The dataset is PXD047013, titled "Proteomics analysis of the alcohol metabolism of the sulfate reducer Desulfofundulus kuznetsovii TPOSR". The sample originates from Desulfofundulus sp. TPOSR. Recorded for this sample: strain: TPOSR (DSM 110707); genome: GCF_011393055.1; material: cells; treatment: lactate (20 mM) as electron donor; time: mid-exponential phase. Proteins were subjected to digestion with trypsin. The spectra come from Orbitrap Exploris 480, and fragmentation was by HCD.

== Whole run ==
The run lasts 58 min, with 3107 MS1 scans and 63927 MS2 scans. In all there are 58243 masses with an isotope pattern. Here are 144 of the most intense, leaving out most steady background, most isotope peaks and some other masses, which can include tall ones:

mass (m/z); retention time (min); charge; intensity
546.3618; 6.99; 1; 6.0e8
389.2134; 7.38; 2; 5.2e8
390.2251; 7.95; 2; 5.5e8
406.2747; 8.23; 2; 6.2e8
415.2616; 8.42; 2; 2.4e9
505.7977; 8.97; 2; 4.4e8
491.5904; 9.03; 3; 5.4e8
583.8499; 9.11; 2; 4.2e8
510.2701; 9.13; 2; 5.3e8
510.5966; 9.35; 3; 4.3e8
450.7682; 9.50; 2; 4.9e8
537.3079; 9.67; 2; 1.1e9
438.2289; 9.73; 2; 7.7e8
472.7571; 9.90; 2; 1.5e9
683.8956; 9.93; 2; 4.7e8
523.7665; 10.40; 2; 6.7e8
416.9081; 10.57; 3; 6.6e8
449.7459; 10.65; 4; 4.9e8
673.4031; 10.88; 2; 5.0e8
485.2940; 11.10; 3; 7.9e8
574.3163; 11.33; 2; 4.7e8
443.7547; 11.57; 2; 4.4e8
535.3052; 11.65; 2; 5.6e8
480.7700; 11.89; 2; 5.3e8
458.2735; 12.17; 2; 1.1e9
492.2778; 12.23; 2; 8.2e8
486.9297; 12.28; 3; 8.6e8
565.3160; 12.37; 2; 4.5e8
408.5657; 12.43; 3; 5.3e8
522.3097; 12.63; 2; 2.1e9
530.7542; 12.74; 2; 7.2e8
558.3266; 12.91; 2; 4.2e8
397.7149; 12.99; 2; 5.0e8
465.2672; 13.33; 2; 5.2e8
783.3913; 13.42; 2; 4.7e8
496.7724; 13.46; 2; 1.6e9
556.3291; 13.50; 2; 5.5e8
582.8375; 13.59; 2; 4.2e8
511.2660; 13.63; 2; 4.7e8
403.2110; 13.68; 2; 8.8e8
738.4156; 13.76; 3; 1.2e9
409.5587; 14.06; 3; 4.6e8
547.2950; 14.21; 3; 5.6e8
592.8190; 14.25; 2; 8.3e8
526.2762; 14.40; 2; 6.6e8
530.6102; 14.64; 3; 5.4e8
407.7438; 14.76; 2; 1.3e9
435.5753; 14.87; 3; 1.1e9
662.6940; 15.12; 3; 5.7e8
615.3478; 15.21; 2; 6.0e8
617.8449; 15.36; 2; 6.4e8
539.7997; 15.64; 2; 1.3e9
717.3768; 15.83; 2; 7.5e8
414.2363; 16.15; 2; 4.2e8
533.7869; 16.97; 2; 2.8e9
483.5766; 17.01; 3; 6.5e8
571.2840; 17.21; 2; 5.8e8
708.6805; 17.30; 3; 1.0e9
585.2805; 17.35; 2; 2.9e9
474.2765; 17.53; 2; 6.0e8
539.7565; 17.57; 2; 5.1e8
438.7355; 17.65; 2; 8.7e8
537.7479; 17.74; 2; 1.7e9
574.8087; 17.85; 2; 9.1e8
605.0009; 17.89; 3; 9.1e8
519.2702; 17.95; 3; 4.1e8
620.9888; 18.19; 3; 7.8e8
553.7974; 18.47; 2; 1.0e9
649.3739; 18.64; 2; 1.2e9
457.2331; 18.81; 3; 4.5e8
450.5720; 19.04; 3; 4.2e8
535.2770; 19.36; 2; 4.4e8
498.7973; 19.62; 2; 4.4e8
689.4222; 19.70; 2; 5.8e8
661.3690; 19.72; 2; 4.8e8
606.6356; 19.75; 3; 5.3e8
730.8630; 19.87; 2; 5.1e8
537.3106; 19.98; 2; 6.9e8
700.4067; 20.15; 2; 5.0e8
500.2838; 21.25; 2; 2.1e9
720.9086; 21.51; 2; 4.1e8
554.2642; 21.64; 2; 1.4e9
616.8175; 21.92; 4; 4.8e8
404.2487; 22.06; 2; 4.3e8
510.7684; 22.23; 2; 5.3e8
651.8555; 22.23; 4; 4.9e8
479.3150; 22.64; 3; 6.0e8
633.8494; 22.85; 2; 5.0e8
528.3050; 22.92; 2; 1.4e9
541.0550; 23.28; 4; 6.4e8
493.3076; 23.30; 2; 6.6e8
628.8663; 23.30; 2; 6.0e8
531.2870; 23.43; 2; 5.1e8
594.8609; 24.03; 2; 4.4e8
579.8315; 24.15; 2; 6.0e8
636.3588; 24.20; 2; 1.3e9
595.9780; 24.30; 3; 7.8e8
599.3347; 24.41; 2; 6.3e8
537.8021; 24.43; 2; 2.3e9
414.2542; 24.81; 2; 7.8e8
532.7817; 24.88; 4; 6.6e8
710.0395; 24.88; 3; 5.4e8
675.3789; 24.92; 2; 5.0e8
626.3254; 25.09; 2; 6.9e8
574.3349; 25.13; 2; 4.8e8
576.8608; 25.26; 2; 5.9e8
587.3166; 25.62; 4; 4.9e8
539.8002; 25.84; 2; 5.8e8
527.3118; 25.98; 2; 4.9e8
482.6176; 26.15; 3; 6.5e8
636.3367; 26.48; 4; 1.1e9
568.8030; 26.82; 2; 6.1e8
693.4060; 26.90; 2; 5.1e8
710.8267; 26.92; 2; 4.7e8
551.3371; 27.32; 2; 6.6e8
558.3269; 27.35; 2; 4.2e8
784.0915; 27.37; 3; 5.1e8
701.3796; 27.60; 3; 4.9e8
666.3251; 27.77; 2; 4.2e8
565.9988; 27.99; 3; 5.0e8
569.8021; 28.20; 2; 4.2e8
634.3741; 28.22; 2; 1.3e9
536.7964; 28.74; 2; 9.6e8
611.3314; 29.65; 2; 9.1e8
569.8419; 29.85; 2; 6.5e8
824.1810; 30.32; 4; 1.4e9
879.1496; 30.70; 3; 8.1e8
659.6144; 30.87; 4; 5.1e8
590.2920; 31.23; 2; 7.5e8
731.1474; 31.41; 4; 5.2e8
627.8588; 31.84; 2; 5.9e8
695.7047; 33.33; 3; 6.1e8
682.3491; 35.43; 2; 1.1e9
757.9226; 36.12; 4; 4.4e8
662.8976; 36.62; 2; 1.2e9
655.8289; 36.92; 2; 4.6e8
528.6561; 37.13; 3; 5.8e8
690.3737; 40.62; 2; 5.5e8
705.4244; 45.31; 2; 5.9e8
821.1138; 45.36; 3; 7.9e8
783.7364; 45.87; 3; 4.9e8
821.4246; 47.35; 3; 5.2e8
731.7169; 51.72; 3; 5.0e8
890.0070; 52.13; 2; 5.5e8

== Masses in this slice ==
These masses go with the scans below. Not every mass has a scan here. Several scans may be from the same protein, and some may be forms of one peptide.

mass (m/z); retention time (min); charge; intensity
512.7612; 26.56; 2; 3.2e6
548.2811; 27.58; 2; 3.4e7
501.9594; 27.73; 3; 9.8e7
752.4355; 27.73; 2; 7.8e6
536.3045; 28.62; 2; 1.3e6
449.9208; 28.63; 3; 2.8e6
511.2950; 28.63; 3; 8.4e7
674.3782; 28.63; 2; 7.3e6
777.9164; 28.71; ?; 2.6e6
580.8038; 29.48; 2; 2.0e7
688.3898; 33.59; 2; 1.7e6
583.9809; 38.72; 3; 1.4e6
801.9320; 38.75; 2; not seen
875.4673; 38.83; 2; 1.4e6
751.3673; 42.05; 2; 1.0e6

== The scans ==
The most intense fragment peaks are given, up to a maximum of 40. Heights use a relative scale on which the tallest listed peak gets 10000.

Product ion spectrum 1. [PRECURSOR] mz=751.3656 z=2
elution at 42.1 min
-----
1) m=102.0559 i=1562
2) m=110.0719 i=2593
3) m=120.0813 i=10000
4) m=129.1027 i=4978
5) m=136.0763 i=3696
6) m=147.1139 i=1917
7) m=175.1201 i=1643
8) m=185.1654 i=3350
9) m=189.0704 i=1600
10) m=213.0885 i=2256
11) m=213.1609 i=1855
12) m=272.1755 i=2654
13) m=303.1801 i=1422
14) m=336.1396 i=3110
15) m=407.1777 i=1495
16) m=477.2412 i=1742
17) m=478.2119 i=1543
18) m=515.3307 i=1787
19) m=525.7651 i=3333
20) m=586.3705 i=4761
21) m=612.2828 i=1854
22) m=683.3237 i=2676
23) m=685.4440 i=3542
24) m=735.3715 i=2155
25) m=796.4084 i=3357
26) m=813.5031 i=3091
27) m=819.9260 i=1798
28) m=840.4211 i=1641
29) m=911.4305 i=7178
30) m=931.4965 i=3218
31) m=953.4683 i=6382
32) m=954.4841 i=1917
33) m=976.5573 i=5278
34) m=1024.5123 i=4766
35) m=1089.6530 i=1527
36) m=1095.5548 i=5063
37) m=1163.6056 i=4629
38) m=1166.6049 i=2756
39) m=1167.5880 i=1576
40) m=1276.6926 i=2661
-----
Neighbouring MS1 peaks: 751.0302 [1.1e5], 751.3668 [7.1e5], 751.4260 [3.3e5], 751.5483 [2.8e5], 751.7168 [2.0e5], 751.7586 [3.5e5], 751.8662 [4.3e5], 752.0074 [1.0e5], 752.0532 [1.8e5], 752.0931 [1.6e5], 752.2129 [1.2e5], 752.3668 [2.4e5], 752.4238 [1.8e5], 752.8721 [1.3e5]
Shortlist:
* GMFAALDLANMGYK, 99%
Protein: Heterodisulfide reductase subunit A (SAMN02745219_00975, A0A1M6DMM5, Desulfofundulus thermosubterraneus)
Identified fragments:
  120.0813 Imm-F
  129.1027 y1-H2O
  136.0763 Imm-Y
  147.1139 y1
  189.0704 b2
  336.1396 b3
  407.1777 b4
  478.2119 b5
  612.2828 y5
  683.3237 y6
  796.4084 y7
  911.4305 y8
  1024.5123 y9
  1095.5548 y10
  1166.6049 y11

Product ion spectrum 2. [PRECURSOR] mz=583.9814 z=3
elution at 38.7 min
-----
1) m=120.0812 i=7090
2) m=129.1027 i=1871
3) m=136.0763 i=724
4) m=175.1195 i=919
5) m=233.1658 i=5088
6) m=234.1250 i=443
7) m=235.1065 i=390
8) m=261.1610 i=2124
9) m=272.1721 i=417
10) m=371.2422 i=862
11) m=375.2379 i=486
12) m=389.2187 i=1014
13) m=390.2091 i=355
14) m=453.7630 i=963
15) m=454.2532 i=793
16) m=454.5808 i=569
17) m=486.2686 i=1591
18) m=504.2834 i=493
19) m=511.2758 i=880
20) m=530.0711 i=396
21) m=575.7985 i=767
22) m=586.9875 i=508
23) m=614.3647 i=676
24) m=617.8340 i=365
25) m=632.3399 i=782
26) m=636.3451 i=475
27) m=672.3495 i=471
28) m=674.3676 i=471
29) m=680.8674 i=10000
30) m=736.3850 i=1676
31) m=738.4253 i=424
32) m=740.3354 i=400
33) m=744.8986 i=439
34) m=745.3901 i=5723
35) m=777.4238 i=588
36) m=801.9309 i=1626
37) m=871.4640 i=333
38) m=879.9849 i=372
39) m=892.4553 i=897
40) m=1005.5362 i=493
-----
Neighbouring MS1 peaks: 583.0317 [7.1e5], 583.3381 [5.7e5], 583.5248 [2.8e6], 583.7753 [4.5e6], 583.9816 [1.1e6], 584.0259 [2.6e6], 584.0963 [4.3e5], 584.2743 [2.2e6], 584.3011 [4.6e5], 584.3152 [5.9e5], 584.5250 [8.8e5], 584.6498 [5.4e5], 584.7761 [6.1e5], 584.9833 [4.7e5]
Shortlist:
* FLEPLEDRFVEVTR, 99%
Protein: Heterodisulfide reductase subunit A (SAMN02745219_00975, A0A1M6DMM5, Desulfofundulus thermosubterraneus)
Identified fragments:
  120.0812 Imm-F
  175.1195 y1
  233.1658 a2
  261.1610 b2
  375.2379 y3
  453.7630 y7++
  486.2686 y4-H2O
  504.2834 y4
  511.2758 y8++
  575.7985 y9++
  632.3399 y10++
  672.3495 y11-NH3++
  680.8674 y11++
  736.3850 y12-H2O++
  745.3901 y12++
  801.9309 y13++

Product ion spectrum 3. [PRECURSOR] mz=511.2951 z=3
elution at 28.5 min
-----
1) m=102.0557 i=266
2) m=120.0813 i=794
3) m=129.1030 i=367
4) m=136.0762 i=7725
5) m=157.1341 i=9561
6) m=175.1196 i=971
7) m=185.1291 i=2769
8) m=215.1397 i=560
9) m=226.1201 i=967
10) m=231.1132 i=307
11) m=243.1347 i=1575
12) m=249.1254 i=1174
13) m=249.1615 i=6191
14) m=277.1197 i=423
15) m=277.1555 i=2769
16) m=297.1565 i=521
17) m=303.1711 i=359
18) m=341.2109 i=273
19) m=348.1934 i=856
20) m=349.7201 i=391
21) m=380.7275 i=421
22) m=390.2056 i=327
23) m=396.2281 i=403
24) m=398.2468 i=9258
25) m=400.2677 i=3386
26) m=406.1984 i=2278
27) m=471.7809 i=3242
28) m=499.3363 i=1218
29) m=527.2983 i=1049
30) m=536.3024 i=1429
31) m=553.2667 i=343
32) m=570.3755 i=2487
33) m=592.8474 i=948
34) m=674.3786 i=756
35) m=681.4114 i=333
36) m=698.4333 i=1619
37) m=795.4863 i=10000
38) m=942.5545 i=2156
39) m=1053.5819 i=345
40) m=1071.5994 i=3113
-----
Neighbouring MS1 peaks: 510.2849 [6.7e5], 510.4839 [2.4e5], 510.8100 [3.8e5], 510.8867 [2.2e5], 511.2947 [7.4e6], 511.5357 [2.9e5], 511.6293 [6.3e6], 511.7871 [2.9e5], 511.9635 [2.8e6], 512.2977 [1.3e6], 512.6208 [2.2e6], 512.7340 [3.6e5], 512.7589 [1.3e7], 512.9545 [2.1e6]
Shortlist:
* AIYIEFPQAVPKR, 99%
Protein: Heterodisulfide reductase subunit A (SAMN02745219_00975, A0A1M6DMM5, Desulfofundulus thermosubterraneus)
Identified fragments:
  102.0557 Imm-E
  120.0813 Imm-F
  136.0762 Imm-Y
  157.1341 a2
  175.1196 y1
  185.1291 b2
  215.1397 internal IE-CO
  226.1201 internal PQ
  243.1347 internal IE
  249.1254 internal EF-CO
  249.1615 internal IY-CO
  277.1197 internal EF
  277.1555 internal IY
  297.1565 internal PQA
  341.2109 y6-NH3++
  348.1934 b3
  349.7201 y6++
  390.2056 internal IEF
  396.2281 internal PQAV
  398.2468 y7++
  400.2677 y3
  406.1984 internal YIE
  471.7809 y8++
  499.3363 y4
  527.2983 y9-H2O++
  536.3024 y9++
  553.2667 internal YIEF
  570.3755 y5
  592.8474 y10++
  674.3786 y11++
  681.4114 y6-NH3
  698.4333 y6
  795.4863 y7
  942.5545 y8
  1053.5819 y9-H2O
  1071.5994 y9

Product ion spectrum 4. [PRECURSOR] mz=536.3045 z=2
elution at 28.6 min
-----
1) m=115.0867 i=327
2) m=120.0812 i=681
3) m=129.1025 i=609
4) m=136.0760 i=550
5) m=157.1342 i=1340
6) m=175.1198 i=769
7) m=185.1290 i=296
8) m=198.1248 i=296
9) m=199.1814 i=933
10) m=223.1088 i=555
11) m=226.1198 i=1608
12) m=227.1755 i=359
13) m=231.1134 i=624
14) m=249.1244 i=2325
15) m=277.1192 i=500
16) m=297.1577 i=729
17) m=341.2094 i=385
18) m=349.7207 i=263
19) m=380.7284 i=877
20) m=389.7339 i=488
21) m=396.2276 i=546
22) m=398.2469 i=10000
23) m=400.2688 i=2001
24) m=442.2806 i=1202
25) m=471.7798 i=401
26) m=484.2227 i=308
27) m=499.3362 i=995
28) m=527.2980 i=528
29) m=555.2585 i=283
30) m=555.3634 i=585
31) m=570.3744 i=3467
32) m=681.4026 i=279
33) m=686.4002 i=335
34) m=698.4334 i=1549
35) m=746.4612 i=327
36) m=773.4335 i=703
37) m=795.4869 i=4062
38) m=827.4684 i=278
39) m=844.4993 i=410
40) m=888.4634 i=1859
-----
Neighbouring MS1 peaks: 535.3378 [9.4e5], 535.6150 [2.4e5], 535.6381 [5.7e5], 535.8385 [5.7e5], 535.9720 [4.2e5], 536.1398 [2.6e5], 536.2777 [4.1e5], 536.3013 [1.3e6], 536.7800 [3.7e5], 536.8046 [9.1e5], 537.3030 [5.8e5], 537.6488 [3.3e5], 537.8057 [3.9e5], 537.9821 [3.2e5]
Relative to scan 3, this peptide measures about 460.27 Da lighter. The peaks in common include that scan's y3, y4, y5, y6, y6++, y7, y7++ and y8++.
Shortlist:
* EFPQAVPKR, 99%
Protein: Heterodisulfide reductase subunit A (SAMN02745219_00975, A0A1M6DMM5, Desulfofundulus thermosubterraneus)
Identified fragments:
  120.0812 Imm-F
  175.1198 y1
  198.1248 internal PQ-CO
  226.1198 internal PQ
  249.1244 a2
  277.1192 b2
  297.1577 internal PQA
  341.2094 y6-NH3++
  349.7207 y6++
  389.7339 y7-NH3++
  396.2276 internal PQAV
  398.2469 y7++
  400.2688 y3
  471.7798 y8++
  484.2227 b4-H2O
  499.3362 y4
  527.2980 parent-H2O++
  555.2585 b5-H2O
  570.3744 y5
  681.4026 y6-NH3
  698.4334 y6
  795.4869 y7

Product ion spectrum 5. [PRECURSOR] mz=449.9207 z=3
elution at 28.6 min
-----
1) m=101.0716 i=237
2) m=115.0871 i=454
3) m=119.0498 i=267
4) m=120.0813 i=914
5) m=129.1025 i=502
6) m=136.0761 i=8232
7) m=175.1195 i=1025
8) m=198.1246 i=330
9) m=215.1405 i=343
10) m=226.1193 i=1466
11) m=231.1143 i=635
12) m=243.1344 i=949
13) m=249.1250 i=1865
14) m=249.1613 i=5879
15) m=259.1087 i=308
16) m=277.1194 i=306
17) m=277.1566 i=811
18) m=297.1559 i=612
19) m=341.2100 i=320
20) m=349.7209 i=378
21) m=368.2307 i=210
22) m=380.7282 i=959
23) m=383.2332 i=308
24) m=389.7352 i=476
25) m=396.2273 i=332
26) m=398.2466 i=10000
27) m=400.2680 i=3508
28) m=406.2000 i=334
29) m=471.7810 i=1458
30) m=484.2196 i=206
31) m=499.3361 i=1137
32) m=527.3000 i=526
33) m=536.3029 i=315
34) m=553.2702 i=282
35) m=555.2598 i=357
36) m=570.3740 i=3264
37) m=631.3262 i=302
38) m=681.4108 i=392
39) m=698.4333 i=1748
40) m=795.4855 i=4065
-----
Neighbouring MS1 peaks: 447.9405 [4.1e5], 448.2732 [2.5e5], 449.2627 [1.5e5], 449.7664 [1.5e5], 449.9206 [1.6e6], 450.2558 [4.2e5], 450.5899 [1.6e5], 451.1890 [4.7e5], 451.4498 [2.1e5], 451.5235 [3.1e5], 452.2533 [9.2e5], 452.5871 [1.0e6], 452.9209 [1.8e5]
Against scan 3, the neutral mass is about 184.12 Da lighter. The two peak together, so the shorter may have broken off the longer in the ion source. The peaks in common include scan 3's y4, y5, y6, y6++, y7, y7++, y8++ and y9++.
Shortlist:
* YIEFPQAVPKR, 99%
Protein: Heterodisulfide reductase subunit A (SAMN02745219_00975, A0A1M6DMM5, Desulfofundulus thermosubterraneus)
Identified fragments:
  101.0716 Imm-Q
  120.0813 Imm-F
  136.0761 Imm-Y
  175.1195 y1
  198.1246 internal PQ-CO
  215.1405 internal IE-CO
  226.1193 internal PQ
  243.1344 internal IE
  249.1250 internal EF-CO
  249.1613 a2
  259.1087 internal EF-H2O
  277.1194 internal EF
  277.1566 b2
  297.1559 internal PQA
  341.2100 y6-NH3++
  349.7209 y6++
  389.7352 y7-NH3++
  396.2273 internal PQAV
  398.2466 y7++
  400.2680 y3
  406.2000 b3
  471.7810 y8++
  499.3361 y4
  527.3000 y9-H2O++
  536.3029 y9++
  553.2702 b4
  570.3740 y5
  681.4108 y6-NH3
  698.4333 y6
  795.4855 y7

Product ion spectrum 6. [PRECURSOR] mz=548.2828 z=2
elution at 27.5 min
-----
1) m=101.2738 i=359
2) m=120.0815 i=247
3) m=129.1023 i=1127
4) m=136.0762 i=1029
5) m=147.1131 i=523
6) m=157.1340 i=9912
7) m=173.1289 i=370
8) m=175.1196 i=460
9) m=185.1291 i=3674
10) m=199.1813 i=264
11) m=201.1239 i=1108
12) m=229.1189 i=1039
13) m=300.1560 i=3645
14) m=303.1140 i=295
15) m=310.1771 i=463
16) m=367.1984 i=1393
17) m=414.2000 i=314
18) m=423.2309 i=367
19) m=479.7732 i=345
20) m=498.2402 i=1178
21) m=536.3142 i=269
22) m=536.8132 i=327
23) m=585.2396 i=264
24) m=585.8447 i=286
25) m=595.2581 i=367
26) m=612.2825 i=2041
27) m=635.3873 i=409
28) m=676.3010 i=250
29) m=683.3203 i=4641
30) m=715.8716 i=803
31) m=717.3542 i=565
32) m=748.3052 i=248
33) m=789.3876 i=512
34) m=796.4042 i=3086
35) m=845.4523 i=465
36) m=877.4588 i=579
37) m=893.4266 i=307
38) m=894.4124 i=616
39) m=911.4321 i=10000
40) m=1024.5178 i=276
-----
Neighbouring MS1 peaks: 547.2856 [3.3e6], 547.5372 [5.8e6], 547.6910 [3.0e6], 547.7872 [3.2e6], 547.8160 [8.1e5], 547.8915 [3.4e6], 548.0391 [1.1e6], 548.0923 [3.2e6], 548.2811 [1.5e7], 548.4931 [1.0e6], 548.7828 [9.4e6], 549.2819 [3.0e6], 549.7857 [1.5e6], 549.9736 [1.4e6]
Compared with scan 1, the neutral mass is about 406.17 Da lighter. Recurring here: scan 1's y1, y5, y6, y7, y8 and y9.
Shortlist:
* ALDLANMGYK, 99%
Protein: Heterodisulfide reductase subunit A (SAMN02745219_00975, A0A1M6DMM5, Desulfofundulus thermosubterraneus)
Identified fragments:
  129.1023 y1-H2O
  136.0762 Imm-Y
  147.1131 y1
  157.1340 a2
  185.1291 b2
  201.1239 internal LD-CO
  229.1189 internal LD
  300.1560 b3
  303.1140 internal NMG
  310.1771 y2
  367.1984 y3
  414.2000 internal DLAN
  498.2402 y4
  595.2581 y5-NH3
  612.2825 y5
  683.3203 y6
  796.4042 y7
  893.4266 y8-H2O
  894.4124 y8-NH3
  911.4321 y8
  1024.5178 y9

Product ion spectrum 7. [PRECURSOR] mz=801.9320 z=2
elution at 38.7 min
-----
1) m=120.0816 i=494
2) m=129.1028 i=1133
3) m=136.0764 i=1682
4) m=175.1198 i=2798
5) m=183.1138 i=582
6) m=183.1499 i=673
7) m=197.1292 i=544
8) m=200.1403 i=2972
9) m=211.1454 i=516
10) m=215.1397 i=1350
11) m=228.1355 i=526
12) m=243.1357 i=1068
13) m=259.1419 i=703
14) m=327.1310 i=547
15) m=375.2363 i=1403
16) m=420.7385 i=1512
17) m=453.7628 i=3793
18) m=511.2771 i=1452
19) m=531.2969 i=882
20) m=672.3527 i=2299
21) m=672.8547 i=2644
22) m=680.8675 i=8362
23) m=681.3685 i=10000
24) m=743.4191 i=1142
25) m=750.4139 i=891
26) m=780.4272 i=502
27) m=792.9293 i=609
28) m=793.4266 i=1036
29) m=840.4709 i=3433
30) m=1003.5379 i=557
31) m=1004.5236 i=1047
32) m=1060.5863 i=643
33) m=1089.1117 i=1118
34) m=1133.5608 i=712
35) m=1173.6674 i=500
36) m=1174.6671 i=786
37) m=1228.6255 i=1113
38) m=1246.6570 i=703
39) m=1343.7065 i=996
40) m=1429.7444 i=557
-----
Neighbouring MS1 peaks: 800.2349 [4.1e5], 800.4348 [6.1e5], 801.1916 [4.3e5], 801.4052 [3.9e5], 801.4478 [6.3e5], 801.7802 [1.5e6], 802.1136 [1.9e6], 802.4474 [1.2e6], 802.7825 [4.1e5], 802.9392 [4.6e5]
Compared with scan 2, this peptide measures about 147.07 Da lighter. Shared peaks include scan 2's y1, y3, y7++, y8++ and y11++.
Shortlist:
* LEPLEDRFVEVTR, 99%
Protein: Heterodisulfide reductase subunit A (SAMN02745219_00975, A0A1M6DMM5, Desulfofundulus thermosubterraneus)
Identified fragments:
  120.0816 Imm-F
  175.1198 y1
  183.1499 internal PL-CO
  211.1454 internal PL
  215.1397 a2
  243.1357 b2
  259.1419 y2-NH3
  375.2363 y3
  453.7628 y7++
  511.2771 y8++
  672.3527 y11-NH3++
  672.8547 y11-NH3++ 13C
  680.8675 y11++
  681.3685 y11++ 13C
  750.4139 y6
  792.9293 parent-H2O++
  793.4266 parent-H2O++ 13C
  1003.5379 y8-H2O
  1004.5236 y8-NH3
  1133.5608 y9-NH3
  1228.6255 b10
  1246.6570 y10-NH3
  1343.7065 y11-NH3

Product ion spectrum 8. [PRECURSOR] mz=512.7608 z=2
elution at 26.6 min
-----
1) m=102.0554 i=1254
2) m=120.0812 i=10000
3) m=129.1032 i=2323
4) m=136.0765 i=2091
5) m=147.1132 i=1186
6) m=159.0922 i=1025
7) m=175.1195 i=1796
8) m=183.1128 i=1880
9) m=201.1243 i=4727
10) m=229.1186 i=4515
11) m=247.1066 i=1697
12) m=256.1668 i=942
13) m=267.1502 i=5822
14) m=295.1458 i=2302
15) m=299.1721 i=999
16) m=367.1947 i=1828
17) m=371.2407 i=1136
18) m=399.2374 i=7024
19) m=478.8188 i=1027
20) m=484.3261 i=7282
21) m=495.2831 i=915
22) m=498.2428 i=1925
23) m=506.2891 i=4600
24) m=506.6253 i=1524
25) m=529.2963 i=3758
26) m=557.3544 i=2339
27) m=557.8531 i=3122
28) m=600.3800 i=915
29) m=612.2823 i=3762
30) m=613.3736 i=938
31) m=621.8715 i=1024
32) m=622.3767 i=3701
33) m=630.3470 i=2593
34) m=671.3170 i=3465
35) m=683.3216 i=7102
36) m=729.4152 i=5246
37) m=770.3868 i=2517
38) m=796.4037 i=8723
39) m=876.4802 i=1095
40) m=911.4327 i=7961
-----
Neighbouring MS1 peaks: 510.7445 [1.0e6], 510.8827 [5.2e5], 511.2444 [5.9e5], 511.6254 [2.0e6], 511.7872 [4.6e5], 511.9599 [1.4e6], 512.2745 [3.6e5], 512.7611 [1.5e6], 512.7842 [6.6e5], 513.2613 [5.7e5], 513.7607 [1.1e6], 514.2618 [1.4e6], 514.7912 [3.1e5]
Relative to scan 6, this peptide measures about 71.04 Da lighter. Shared peaks include scan 6's y1, y3, y4, y5, y6, y7 and y8. Shifted by that mass: scan 6's b3 to 229.1186 (b2 here).
Shortlist:
* LDLANMGYK, 99%
Protein: Heterodisulfide reductase subunit A (SAMN02745219_00975, A0A1M6DMM5, Desulfofundulus thermosubterraneus)
Identified fragments:
  129.1032 y1-H2O
  136.0765 Imm-Y
  147.1132 y1
  201.1243 a2
  229.1186 b2
  299.1721 internal LAN
  367.1947 y3
  498.2428 y4
  612.2823 y5
  683.3216 y6
  796.4037 y7
  911.4327 y8

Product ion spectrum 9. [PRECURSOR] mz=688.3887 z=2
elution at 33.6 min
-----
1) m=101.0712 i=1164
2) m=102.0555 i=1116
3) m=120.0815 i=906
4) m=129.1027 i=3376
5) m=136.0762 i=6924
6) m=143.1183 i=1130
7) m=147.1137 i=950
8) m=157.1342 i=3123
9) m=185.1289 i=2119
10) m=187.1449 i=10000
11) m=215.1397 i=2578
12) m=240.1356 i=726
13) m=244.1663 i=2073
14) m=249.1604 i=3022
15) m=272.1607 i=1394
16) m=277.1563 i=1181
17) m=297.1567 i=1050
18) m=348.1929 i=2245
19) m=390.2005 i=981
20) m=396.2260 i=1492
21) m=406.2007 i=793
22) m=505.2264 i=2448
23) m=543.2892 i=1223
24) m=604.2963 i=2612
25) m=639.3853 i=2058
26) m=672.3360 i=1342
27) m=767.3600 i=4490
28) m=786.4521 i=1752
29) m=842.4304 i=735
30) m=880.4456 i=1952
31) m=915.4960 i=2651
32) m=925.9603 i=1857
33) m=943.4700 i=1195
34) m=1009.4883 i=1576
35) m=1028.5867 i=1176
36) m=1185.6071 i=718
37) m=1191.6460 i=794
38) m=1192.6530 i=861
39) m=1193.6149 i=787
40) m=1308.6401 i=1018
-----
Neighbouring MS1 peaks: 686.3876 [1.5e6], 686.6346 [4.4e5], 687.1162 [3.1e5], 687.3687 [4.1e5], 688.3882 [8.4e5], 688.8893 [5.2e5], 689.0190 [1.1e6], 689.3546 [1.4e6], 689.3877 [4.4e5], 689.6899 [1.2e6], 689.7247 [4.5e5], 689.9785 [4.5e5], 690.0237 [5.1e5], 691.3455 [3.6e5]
Against scan 3, the neutral mass is about 156.10 Da lighter. The peaks in common include scan 3's b2 and b3. Shifted by that mass: scan 3's y3 to 244.1663 (y2 here), y7 to 639.3853 (y6 here), y8 to 786.4521 (y7 here), y9 to 915.4960 (y8 here).
Shortlist:
* AIYIEFPQAVPK, 99%
Protein: Heterodisulfide reductase subunit A (SAMN02745219_00975, A0A1M6DMM5, Desulfofundulus thermosubterraneus)
Identified fragments:
  101.0712 Imm-Q
  102.0555 Imm-E
  120.0815 Imm-F
  129.1027 y1-H2O
  136.0762 Imm-Y
  147.1137 y1
  157.1342 a2
  185.1289 b2
  244.1663 y2
  297.1567 internal PQA
  348.1929 b3
  390.2005 internal IEF
  396.2260 internal PQAV
  406.2007 internal YIE
  639.3853 y6
  786.4521 y7
  915.4960 y8
  1028.5867 y9
  1191.6460 y10
  1192.6530 y10 13C

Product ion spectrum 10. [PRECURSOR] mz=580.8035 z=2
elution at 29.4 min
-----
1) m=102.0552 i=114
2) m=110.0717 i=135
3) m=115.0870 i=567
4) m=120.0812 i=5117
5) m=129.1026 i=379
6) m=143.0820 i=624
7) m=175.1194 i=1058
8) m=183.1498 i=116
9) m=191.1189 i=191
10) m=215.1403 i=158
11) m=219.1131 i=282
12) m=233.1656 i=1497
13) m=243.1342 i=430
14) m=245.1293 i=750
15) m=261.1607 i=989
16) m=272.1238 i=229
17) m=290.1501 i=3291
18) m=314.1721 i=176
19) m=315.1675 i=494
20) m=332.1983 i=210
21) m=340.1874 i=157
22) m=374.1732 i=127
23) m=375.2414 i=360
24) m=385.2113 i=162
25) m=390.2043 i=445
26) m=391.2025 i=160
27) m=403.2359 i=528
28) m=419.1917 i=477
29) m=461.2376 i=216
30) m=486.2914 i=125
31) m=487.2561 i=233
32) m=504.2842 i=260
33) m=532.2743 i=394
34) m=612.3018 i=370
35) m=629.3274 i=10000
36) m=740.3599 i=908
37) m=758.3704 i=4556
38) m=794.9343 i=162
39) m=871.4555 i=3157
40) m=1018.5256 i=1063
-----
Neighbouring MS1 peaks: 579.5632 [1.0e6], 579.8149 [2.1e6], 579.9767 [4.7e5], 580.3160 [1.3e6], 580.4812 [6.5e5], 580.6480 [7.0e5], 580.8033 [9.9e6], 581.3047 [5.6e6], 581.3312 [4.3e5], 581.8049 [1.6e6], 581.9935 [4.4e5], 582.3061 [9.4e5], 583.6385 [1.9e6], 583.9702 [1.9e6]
Shortlist:
* AAFLEPLEDR, 99%
Protein: Heterodisulfide reductase subunit A (SAMN02745219_00975, A0A1M6DMM5, Desulfofundulus thermosubterraneus)
Identified fragments:
  102.0552 Imm-E
  115.0870 a2
  120.0812 Imm-F
  143.0820 b2
  175.1194 y1
  191.1189 internal AF-CO
  215.1403 internal LE-CO
  219.1131 internal AF
  233.1656 internal FL-CO
  243.1342 internal LE
  261.1607 internal FL
  290.1501 b3
  315.1675 y5++
  332.1983 internal AFL
  340.1874 internal LEP
  375.2414 a4
  390.2043 internal FLE
  403.2359 b4
  419.1917 y3
  461.2376 internal AFLE
  487.2561 internal FLEP
  504.2842 a5
  532.2743 b5
  612.3018 y5-NH3
  629.3274 b6
  740.3599 y6-H2O
  758.3704 y6
  871.4555 b8
  1018.5256 y8

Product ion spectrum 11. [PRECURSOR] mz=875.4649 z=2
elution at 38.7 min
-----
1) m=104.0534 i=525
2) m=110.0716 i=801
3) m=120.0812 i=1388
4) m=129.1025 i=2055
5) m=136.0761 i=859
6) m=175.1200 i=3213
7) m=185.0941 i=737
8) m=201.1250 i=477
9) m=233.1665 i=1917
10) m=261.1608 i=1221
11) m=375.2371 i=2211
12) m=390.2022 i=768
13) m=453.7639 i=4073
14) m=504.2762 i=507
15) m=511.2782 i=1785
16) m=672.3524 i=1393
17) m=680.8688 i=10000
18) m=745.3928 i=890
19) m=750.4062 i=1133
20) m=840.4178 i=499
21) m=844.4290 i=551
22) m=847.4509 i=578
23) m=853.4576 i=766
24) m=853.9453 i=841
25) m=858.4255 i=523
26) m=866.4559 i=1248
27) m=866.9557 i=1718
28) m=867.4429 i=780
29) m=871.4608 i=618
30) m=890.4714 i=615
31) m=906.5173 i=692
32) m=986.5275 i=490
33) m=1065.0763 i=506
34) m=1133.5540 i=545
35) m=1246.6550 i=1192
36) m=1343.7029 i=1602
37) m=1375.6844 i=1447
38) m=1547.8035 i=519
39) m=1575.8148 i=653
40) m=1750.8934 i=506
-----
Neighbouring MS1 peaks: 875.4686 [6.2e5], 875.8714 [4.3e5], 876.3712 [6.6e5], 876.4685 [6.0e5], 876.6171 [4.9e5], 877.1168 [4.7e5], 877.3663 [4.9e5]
The same neutral mass as scan 2, at another charge and at about the same time. Recurring here: scan 2's b2, y1, y3, y4, y7++, y8++, y11++ and y12++.
Shortlist:
* FLEPLEDRFVEVTR, 99%
Protein: Heterodisulfide reductase subunit A (SAMN02745219_00975, A0A1M6DMM5, Desulfofundulus thermosubterraneus)
Identified fragments:
  120.0812 Imm-F
  175.1200 y1
  201.1250 internal VT
  233.1665 a2
  261.1608 b2
  375.2371 y3
  390.2022 b3
  453.7639 y7++
  504.2762 y4
  511.2782 y8++
  672.3524 y11-NH3++
  680.8688 y11++
  745.3928 y12++
  866.4559 parent-H2O++
  866.9557 parent-NH3++
  906.5173 y7
  1246.6550 b10
  1343.7029 y11-NH3
  1375.6844 b11
  1575.8148 b13

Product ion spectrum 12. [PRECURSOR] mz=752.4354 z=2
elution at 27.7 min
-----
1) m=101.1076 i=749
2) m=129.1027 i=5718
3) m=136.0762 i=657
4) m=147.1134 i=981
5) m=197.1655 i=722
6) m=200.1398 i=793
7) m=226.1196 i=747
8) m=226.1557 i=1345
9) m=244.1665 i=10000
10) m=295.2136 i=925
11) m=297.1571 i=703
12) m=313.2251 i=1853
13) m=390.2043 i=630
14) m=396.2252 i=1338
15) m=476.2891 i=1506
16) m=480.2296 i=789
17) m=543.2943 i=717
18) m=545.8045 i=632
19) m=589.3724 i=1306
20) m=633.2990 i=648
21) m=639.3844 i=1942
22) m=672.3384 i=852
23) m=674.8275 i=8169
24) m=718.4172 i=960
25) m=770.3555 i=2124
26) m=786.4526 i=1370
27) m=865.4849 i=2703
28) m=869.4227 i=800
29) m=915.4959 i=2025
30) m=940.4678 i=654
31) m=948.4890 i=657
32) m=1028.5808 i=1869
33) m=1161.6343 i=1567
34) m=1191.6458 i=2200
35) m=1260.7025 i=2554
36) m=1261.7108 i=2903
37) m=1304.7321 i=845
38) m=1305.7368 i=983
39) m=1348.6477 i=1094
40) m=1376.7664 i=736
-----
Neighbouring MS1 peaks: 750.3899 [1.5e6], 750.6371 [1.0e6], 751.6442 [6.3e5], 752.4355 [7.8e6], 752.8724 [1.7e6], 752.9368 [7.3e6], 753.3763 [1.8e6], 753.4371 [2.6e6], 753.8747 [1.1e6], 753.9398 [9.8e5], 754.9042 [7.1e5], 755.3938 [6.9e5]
Against scan 9, this peptide measures about 128.09 Da heavier. The peaks in common include scan 9's y1, y2, y6, y7, y8, y9 and y10. Shifted by that mass: that scan's b2 to 313.2251 (b3 here), b3 to 476.2891 (b4 here).
Shortlist:
* KAIYIEFPQAVPK, 99%
Protein: Heterodisulfide reductase subunit A (SAMN02745219_00975, A0A1M6DMM5, Desulfofundulus thermosubterraneus)
Identified fragments:
  101.1076 a1
  129.1027 y1-H2O
  136.0762 Imm-Y
  147.1134 y1
  200.1398 b2
  226.1196 internal PQ
  226.1557 y2-H2O
  244.1665 y2
  295.2136 b3-H2O
  297.1571 internal PQA
  313.2251 b3
  390.2043 internal IEF
  396.2252 internal PQAV
  476.2891 b4
  545.8045 b9++
  589.3724 b5
  639.3844 y6
  718.4172 b6
  786.4526 y7
  865.4849 b7
  915.4959 y8
  1028.5808 y9
  1161.6343 b10
  1191.6458 y10
  1260.7025 b11
  1261.7108 b11 13C
  1304.7321 y11
  1305.7368 y11 13C

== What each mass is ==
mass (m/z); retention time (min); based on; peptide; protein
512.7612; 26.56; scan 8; LDLANMGYK; Heterodisulfide reductase subunit A (A0A1M6DMM5)
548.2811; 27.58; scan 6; ALDLANMGYK; Heterodisulfide reductase subunit A (A0A1M6DMM5)
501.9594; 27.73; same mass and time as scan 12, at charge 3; KAIYIEFPQAVPK; Heterodisulfide reductase subunit A (A0A1M6DMM5)
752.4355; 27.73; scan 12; KAIYIEFPQAVPK; Heterodisulfide reductase subunit A (A0A1M6DMM5)
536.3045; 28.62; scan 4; EFPQAVPKR; Heterodisulfide reductase subunit A (A0A1M6DMM5)
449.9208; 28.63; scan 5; YIEFPQAVPKR; Heterodisulfide reductase subunit A (A0A1M6DMM5)
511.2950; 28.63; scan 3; AIYIEFPQAVPKR; Heterodisulfide reductase subunit A (A0A1M6DMM5)
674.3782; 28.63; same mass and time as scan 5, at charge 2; YIEFPQAVPKR; Heterodisulfide reductase subunit A (A0A1M6DMM5)
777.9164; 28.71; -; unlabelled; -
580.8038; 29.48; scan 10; AAFLEPLEDR; Heterodisulfide reductase subunit A (A0A1M6DMM5)
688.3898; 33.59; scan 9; AIYIEFPQAVPK; Heterodisulfide reductase subunit A (A0A1M6DMM5)
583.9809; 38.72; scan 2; FLEPLEDRFVEVTR; Heterodisulfide reductase subunit A (A0A1M6DMM5)
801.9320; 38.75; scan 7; LEPLEDRFVEVTR; Heterodisulfide reductase subunit A (A0A1M6DMM5)
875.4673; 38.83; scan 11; FLEPLEDRFVEVTR; Heterodisulfide reductase subunit A (A0A1M6DMM5)
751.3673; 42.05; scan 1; GMFAALDLANMGYK; Heterodisulfide reductase subunit A (A0A1M6DMM5)

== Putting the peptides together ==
- Scans 1, 2, 3, 4, 5, 6, 7, 8, 9, 10, 11 and 12: 11 peptides of Heterodisulfide reductase subunit A (SAMN02745219_00975, A0A1M6DMM5, Desulfofundulus thermosubterraneus). These scans cover residues 127-142, 153-166 and 270-283 of its 669 residues.